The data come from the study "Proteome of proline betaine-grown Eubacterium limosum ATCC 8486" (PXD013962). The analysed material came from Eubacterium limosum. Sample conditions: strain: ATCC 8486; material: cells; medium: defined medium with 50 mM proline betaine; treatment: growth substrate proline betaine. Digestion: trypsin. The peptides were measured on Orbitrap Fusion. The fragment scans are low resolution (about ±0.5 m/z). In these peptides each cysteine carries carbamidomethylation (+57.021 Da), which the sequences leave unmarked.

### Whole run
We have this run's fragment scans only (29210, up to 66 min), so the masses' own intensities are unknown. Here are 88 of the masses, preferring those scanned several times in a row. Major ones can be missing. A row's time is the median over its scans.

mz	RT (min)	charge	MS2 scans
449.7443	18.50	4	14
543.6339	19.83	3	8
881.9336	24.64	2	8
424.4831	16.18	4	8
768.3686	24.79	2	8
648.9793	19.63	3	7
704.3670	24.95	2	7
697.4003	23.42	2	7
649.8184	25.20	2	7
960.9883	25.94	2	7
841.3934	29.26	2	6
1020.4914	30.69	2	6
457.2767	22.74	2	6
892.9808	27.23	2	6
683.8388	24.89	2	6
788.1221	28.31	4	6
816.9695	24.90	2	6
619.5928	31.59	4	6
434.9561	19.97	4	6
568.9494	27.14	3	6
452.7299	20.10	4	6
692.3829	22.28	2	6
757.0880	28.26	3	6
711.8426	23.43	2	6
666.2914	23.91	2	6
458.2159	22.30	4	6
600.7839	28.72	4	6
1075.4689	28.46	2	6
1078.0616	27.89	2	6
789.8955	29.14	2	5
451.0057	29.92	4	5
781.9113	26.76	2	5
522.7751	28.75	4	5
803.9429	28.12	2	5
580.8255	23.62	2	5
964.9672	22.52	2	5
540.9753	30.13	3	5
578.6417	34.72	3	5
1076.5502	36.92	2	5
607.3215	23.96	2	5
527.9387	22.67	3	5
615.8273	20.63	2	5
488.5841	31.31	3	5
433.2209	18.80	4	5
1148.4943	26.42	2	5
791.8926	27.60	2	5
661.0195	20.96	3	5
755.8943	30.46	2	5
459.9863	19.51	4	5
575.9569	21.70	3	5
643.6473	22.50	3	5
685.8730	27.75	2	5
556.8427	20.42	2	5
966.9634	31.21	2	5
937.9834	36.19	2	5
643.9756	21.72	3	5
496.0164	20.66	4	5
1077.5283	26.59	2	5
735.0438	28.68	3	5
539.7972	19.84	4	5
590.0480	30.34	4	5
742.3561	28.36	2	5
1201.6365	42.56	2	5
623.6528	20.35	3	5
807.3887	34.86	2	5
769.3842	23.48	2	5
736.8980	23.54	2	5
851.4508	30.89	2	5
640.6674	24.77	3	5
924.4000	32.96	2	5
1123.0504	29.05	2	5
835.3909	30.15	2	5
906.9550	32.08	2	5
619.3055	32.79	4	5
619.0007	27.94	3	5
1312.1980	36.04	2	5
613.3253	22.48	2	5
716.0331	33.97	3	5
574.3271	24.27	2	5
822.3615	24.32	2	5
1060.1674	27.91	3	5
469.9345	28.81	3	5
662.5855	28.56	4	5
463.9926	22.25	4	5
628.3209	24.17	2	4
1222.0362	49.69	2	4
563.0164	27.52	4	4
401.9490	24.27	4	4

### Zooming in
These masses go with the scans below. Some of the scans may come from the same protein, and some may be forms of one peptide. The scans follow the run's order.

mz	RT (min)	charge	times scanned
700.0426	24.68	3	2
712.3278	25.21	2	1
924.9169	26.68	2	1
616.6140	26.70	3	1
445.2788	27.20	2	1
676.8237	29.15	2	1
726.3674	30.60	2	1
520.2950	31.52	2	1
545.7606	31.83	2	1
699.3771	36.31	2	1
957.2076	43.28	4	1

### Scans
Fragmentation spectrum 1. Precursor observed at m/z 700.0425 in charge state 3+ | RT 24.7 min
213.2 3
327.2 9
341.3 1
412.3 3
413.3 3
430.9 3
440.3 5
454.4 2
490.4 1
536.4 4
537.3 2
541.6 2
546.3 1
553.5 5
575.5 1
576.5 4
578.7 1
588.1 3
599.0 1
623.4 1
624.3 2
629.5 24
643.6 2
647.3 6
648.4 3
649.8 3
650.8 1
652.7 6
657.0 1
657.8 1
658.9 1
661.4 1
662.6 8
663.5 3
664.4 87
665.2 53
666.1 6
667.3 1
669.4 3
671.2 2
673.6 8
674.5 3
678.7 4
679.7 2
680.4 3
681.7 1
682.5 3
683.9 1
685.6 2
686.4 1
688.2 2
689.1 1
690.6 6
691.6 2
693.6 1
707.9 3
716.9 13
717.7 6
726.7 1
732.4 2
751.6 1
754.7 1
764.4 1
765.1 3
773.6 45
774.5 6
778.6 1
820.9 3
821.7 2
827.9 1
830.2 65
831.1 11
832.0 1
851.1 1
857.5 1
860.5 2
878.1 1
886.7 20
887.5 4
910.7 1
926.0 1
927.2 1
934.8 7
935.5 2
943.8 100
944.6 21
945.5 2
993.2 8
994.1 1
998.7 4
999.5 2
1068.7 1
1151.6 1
What each peak is:
732.4,y6
430.9,y7++
716.9,y12++
773.6,y13++
830.2,y14++
886.7,y15++
943.8,y16++
629.5,y16+++
993.2,y17++
662.6,y17+++
213.2,b2
327.2,b3
440.3,b4
536.4,b5-NH3
537.3,b5-NH3 13C
Peptide: IVNILLEEQADKADENKR - 99%
From: Histidine--tRNA ligase (hisS, A0ABT5USL3)

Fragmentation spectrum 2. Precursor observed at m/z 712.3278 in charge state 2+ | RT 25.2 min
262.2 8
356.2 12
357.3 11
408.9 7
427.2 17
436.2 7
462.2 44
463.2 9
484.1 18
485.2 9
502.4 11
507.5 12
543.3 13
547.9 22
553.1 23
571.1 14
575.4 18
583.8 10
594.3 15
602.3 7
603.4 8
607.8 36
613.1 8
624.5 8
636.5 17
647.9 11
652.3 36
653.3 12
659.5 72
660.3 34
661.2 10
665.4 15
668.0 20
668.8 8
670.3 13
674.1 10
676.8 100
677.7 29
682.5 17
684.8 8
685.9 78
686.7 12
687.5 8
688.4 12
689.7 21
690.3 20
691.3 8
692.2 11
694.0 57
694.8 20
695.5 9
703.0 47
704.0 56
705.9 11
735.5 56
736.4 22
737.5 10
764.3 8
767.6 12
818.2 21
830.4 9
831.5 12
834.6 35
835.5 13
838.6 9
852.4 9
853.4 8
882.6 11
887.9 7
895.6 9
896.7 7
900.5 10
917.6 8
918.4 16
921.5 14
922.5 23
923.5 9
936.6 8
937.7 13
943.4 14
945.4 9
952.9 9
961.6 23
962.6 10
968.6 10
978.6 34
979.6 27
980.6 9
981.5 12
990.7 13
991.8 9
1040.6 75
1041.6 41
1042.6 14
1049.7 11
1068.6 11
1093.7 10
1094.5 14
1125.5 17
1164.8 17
What each peak is:
262.2,y2
462.2,y4
575.4,y5
735.5,y6
834.6,y7
921.5,y8
978.6,y9
1049.7,y10
1164.8,y11
502.4,b5
688.4,b7
408.9,y7-H2O++
356.2,b3-H2O
427.2,b4-H2O
670.3,b7-H2O
961.6,y9-NH3 or b9
703.0,parent-H2O++
463.2,y4 13C
736.4,y6 13C
835.5,y7 13C
979.6,y9 13C
Peptide: EEDAGSVCISLDK via the M+1 peak - 99%
From: Histidine--tRNA ligase (hisS, A0ABT5USL3)

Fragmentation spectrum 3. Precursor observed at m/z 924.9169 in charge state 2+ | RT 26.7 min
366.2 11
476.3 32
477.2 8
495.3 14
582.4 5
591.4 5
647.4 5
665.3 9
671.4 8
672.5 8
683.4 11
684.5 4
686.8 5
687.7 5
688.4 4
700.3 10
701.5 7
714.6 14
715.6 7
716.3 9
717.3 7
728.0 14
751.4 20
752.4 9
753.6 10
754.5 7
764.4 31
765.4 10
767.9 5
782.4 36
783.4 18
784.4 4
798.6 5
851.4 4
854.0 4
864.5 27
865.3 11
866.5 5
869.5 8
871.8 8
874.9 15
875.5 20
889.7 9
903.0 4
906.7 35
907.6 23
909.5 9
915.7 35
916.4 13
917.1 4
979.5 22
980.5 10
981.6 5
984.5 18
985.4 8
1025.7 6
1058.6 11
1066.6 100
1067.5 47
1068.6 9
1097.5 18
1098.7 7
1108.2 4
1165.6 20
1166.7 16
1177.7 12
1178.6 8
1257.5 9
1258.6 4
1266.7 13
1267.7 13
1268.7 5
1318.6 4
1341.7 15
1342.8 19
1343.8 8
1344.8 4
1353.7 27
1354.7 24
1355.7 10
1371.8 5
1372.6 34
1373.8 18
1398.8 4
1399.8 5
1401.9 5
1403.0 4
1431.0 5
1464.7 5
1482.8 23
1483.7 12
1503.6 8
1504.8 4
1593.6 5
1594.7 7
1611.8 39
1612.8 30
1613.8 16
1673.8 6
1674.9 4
What each peak is:
476.3,y4
591.4,y5
751.4,y6
864.5,y7
979.5,y8
1066.6,y9
1165.6,y10
1266.7,y11
1353.7,y12
1482.8,y13
1611.8,y14
874.9,y15++
366.2,b3
495.3,b4
582.4,b5
683.4,b6
782.4,b7
869.5,b8
984.5,b9
1097.5,b10
1257.5,b11
1372.6,b12
1503.6,b13
1673.8,b15
1464.7,y13-H2O
1594.7,y14-NH3
665.3,b6-H2O
764.4,b7-H2O
851.4,b8-H2O
915.7,parent-H2O++
684.5,b6 13C
752.4,y6 13C
765.4,b7-H2O 13C
783.4,b7 13C
865.3,y7 13C
980.5,y8 13C
985.4,b9 13C
1067.5,y9 13C
1098.7,b10 13C
1166.7,y10 13C
1258.6,b11 13C
1354.7,y12 13C
1373.8,b12 13C
1483.7,y13 13C
1504.8,b13 13C
1612.8,y14 13C
1674.9,b15 13C
Peptide: VHEESTVSDLCDMGLR via the M+1 peak - 99%
From: Histidine--tRNA ligase (hisS, A0ABT5USL3)

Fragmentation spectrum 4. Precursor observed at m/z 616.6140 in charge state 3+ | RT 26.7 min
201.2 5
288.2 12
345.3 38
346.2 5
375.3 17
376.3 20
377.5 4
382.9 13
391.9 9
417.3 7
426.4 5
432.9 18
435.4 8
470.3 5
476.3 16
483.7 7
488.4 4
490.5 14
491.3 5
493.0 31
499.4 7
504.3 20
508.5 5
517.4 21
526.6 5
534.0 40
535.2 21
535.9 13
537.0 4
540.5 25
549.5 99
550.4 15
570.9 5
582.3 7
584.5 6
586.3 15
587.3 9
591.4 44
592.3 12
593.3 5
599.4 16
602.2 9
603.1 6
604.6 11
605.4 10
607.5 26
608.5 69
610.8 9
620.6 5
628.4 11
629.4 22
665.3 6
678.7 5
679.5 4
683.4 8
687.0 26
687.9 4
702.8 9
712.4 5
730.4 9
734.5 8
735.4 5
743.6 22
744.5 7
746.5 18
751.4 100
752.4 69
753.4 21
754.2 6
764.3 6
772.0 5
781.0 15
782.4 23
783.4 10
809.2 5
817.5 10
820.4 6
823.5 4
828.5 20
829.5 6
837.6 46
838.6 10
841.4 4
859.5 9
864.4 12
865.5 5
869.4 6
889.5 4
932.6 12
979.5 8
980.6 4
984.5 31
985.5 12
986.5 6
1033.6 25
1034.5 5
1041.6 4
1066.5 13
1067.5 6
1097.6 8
What each peak is:
288.2,y2
345.3,y3
476.3,y4
591.4,y5
751.4,y6
376.3,y6++
864.4,y7
432.9,y7++
979.5,y8
490.5,y8++
1066.5,y9
534.0,y9++
582.3,b5
683.4,b6
782.4,b7
391.9,b7++
869.4,b8
435.4,b8++
984.5,b9
493.0,b9++
1097.6,b10
549.5,b10++
629.4,b11++
687.0,b12++
781.0,b14++
837.6,b15++
665.3,b6-H2O
540.5,b10-H2O++
743.6,b13-H2O++
828.5,b15-H2O++
610.8,parent-H2O+++
592.3,y5 13C
783.4,b7 13C
865.5,y7 13C
980.6,y8 13C
985.5,b9 13C
1067.5,y9 13C
Peptide: VHEESTVSDLCDMGLR - 99%
From: Histidine--tRNA ligase (hisS, A0ABT5USL3)

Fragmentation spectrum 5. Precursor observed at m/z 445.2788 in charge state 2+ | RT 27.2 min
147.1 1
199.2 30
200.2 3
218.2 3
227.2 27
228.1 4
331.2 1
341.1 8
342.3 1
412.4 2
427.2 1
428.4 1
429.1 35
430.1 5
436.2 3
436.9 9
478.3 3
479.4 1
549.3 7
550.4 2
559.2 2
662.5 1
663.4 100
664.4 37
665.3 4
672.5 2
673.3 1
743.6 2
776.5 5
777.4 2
What each peak is:
147.1,y1
218.2,y2
331.2,y3
478.3,y4
549.3,y5
663.4,y6
776.5,y7
227.2,b2
341.1,b3
672.5,b6
199.2,a2
479.4,y4 13C
550.4,y5 13C
664.4,y6 13C
673.3,b6 13C
777.4,y7 13C
Peptide: LLNAFIAK - 99%
From: Histidine--tRNA ligase (hisS, A0ABT5USL3)

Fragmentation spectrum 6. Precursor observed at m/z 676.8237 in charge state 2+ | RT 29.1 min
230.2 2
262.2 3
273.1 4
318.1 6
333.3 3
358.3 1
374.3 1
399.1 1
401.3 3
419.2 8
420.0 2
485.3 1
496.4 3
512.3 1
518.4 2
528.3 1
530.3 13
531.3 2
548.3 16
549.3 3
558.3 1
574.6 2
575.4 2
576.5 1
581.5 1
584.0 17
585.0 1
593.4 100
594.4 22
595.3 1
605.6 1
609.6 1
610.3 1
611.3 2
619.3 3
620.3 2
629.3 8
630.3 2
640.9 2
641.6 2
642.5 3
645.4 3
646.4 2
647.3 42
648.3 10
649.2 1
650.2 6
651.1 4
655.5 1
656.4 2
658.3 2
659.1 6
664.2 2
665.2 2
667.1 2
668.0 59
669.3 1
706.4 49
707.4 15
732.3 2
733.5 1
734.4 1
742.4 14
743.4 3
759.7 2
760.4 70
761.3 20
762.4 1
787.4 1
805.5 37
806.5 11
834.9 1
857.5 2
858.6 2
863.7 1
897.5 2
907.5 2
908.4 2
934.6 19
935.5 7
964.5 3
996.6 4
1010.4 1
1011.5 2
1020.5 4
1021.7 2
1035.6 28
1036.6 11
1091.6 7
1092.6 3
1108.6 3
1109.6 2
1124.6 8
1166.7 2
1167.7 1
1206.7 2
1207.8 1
What each peak is:
262.2,y2
333.3,y3
496.4,y4
593.4,y5
706.4,y6
805.5,y7
934.6,y8
1035.6,y9
518.4,y9++
584.0,y10++
318.1,b3
419.2,b4
548.3,b5
647.3,b6
760.4,b7
857.5,b8
1020.5,b9
1091.6,b10
401.3,b4-H2O
530.3,b5-H2O
629.3,b6-H2O
742.4,b7-H2O
668.0,parent-H2O++
420.0,b4 13C
531.3,b5-H2O 13C
549.3,b5 13C
594.4,y5 13C
630.3,b6-H2O 13C
648.3,b6 13C
707.4,y6 13C
743.4,b7-H2O 13C
761.3,b7 13C
806.5,y7 13C
935.5,y8 13C
1021.7,b9 13C
1036.6,y9 13C
1092.6,b10 13C
Peptide: DAMTEVIPYADK - 99%
From: Histidine--tRNA ligase (hisS, A0ABT5USL3)

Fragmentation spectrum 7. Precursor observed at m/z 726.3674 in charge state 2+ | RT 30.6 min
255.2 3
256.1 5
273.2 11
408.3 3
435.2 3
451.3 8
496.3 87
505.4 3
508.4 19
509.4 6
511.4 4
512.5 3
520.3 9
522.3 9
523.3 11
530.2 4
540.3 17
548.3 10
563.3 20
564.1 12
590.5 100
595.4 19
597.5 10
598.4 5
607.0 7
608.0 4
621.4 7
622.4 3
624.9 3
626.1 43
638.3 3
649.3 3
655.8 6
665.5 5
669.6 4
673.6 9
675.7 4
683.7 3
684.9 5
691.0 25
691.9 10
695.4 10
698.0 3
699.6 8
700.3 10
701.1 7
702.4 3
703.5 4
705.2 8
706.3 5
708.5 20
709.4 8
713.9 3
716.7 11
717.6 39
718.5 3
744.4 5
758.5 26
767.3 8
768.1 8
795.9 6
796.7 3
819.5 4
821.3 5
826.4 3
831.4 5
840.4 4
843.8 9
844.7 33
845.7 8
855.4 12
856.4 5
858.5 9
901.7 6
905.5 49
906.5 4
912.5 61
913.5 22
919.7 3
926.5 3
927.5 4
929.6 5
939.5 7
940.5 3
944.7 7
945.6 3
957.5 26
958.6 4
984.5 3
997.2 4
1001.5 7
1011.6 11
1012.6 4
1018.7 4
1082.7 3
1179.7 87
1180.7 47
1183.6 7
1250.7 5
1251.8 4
What each peak is:
451.3,y3
508.4,y4
621.4,y5
708.5,y6
855.4,y7
912.5,y8
1011.6,y9
1082.7,y10
1179.7,y11
590.5,y11++
1250.7,y12
626.1,y12++
273.2,b3
540.3,b6
597.5,b7
744.4,b8
831.4,b9
944.7,b10
1001.5,b11
255.2,b3-H2O
256.1,b3-NH3
522.3,b6-H2O
523.3,b6-NH3
926.5,b10-H2O
927.5,b10-NH3
984.5,b11-NH3
717.6,parent-H2O++
509.4,y4 13C
598.4,b7 13C
622.4,y5 13C
709.4,y6 13C
856.4,y7 13C
913.5,y8 13C
945.6,b10 13C
1012.6,y9 13C
1180.7,y11 13C
1251.8,y12 13C
Peptide: NSAPAVGFSIGFER - 99%
From: Histidine--tRNA ligase (hisS, A0ABT5USL3)

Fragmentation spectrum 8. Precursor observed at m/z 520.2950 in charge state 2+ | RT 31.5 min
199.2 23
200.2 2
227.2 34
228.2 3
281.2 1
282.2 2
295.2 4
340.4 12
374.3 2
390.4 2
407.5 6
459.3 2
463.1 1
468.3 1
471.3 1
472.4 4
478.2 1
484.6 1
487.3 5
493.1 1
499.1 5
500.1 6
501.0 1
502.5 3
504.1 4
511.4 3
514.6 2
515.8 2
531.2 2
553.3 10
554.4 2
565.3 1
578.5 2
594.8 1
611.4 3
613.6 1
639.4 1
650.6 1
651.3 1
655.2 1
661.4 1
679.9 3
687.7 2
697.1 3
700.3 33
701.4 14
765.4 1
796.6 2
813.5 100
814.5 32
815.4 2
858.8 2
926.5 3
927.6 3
What each peak is:
553.3,y5
700.3,y6
813.5,y7
407.5,y7++
926.5,y8
227.2,b2
340.4,b3
487.3,b4
199.2,a2
511.4,parent-H2O++
554.4,y5 13C
701.4,y6 13C
814.5,y7 13C
Peptide: LLLFYDAGK - 99%
From: Histidine--tRNA ligase (hisS, A0ABT5USL3)

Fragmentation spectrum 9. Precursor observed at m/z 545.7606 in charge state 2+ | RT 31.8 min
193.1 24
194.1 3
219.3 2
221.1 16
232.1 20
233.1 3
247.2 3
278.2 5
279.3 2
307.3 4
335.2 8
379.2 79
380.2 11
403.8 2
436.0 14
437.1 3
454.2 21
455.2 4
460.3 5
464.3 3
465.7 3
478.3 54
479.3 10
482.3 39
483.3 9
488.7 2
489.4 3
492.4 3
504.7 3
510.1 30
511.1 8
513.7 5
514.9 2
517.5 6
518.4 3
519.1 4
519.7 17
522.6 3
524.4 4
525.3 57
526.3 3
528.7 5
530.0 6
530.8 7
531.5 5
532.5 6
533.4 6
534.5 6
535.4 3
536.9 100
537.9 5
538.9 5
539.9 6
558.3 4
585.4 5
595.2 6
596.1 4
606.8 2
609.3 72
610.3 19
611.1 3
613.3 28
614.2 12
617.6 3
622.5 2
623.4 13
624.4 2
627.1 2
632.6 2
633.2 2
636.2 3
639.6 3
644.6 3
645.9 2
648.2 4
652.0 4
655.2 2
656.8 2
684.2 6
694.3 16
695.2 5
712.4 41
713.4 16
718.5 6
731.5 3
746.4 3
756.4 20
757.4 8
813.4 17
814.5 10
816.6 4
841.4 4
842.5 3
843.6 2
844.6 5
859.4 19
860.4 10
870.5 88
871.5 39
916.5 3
What each peak is:
232.1,y2
379.2,y3
478.3,y4
609.3,y5
756.4,y6
813.4,y7
870.5,y8
436.0,y8++
221.1,b2
278.2,b3
335.2,b4
482.3,b5
613.3,b6
712.4,b7
859.4,b8
460.3,y4-H2O
464.3,b5-H2O
595.2,b6-H2O
694.3,b7-H2O
841.4,b8-H2O
193.1,a2
454.2,a5
536.9,parent-H2O++
380.2,y3 13C
479.3,y4 13C
483.3,b5 13C
610.3,y5 13C
614.2,b6 13C
695.2,b7-H2O 13C
713.4,b7 13C
757.4,y6 13C
814.5,y7 13C
842.5,b8-H2O 13C
860.4,b8 13C
871.5,y8 13C
Peptide: GYGGFMVFGR - 99%
From: Histidine--tRNA ligase (hisS, A0ABT5USL3)

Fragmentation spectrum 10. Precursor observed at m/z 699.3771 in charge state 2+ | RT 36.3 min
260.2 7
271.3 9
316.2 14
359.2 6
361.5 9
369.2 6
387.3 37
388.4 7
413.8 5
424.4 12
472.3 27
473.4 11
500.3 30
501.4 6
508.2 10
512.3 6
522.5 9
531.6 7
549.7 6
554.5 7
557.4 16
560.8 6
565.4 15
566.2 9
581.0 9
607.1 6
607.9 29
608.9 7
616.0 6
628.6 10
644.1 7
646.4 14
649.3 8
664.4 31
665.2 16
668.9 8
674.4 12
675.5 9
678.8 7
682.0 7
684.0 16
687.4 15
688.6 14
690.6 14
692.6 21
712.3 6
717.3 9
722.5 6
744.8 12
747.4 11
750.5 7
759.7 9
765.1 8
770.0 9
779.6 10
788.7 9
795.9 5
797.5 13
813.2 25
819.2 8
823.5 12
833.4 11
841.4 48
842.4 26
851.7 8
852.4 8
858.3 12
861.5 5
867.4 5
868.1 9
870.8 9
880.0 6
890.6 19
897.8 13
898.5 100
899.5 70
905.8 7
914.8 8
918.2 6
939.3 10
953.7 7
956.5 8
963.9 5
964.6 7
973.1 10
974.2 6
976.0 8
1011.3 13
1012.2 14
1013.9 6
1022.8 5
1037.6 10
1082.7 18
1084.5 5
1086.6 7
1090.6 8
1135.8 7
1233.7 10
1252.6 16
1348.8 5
What each peak is:
260.2,y2
565.4,y5
841.4,y7
898.5,y8
1082.7,y10
316.2,b3
387.3,b4
500.3,b5
557.4,b6
833.4,b8
890.6,b9
1037.6,b10
369.2,b4-H2O
1233.7,b12-H2O
359.2,a4
472.3,a5
690.6,parent-H2O++
388.4,b4 13C
501.4,b5 13C
842.4,y7 13C
899.5,y8 13C
Peptide: ALMAIGFEGFTIK - 99%
From: Histidine--tRNA ligase (hisS, A0ABT5USL3)

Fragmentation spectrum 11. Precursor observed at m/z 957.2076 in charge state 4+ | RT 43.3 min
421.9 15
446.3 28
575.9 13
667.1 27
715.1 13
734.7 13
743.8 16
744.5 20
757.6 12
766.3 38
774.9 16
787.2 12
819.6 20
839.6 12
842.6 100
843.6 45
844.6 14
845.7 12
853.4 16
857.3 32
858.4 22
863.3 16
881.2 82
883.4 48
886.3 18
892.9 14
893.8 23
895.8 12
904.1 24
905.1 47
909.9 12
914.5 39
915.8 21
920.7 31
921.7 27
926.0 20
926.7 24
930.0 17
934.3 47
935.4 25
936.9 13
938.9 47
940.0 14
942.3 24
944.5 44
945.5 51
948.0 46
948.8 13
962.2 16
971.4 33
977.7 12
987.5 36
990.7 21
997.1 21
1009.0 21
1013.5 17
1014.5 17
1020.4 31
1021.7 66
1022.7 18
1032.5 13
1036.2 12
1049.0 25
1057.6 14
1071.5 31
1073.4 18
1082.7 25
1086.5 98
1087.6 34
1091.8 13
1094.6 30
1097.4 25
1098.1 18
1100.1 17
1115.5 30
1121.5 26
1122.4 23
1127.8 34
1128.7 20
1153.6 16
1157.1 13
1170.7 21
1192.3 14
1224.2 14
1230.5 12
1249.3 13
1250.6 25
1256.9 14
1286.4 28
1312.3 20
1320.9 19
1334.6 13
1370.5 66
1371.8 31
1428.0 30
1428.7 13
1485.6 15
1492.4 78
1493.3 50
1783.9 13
What each peak is:
446.3,y4
842.6,y8
421.9,y8++
971.4,y9
1086.5,y10
1428.7,y13
715.1,y13++
857.3,y16++
914.5,y17++
1021.7,y19++
1071.5,y20++
1157.1,y22++
667.1,b6
766.3,b7
881.2,b8
1057.6,b20++
1370.5,b26++
1783.9,b34++
863.3,b8-H2O
1312.3,b25-H2O++
934.3,b9-H2O or b18-H2O++
1121.5,y21++ or y32+++
1485.6,y14 or a14
843.6,y8 13C
1087.6,y10 13C
Peptide: GYDEAMVN[Deamidated]AFVDEAATVTLDNIGDKVDEPEAVADLK - 80%; or GYDEAMVNAFVDEAATVTLDNIGDKVDEPEAVADLK via the M+1 peak - 10%
Either deamidation, or the instrument picked a heavier isotope.
From: Histidine--tRNA ligase (hisS, A0ABT5USL3)

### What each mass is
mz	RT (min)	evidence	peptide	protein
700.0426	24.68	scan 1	IVNILLEEQADKADENKR	hisS
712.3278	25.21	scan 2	EEDAGSVCISLDK via the M+1 peak	hisS
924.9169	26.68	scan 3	VHEESTVSDLCDMGLR via the M+1 peak	hisS
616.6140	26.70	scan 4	VHEESTVSDLCDMGLR	hisS
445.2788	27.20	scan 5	LLNAFIAK	hisS
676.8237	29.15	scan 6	DAMTEVIPYADK	hisS
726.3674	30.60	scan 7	NSAPAVGFSIGFER	hisS
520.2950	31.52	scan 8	LLLFYDAGK	hisS
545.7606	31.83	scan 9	GYGGFMVFGR	hisS
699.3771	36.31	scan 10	ALMAIGFEGFTIK	hisS
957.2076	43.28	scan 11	GYDEAMVN[Deamidated]AFVDEAATVTLDNIGDKVDEPEAVADLK (uncertain)	hisS

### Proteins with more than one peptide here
- Scans 1, 2, 3, 4, 5, 6, 7, 8, 9, 10 and 11: 10 peptides of Histidine--tRNA ligase (hisS, A0ABT5USL3). These scans cover residues 78-93, 163-175, 181-188, 193-205, 222-257, 318-370 and 398-407 of its 414 residues.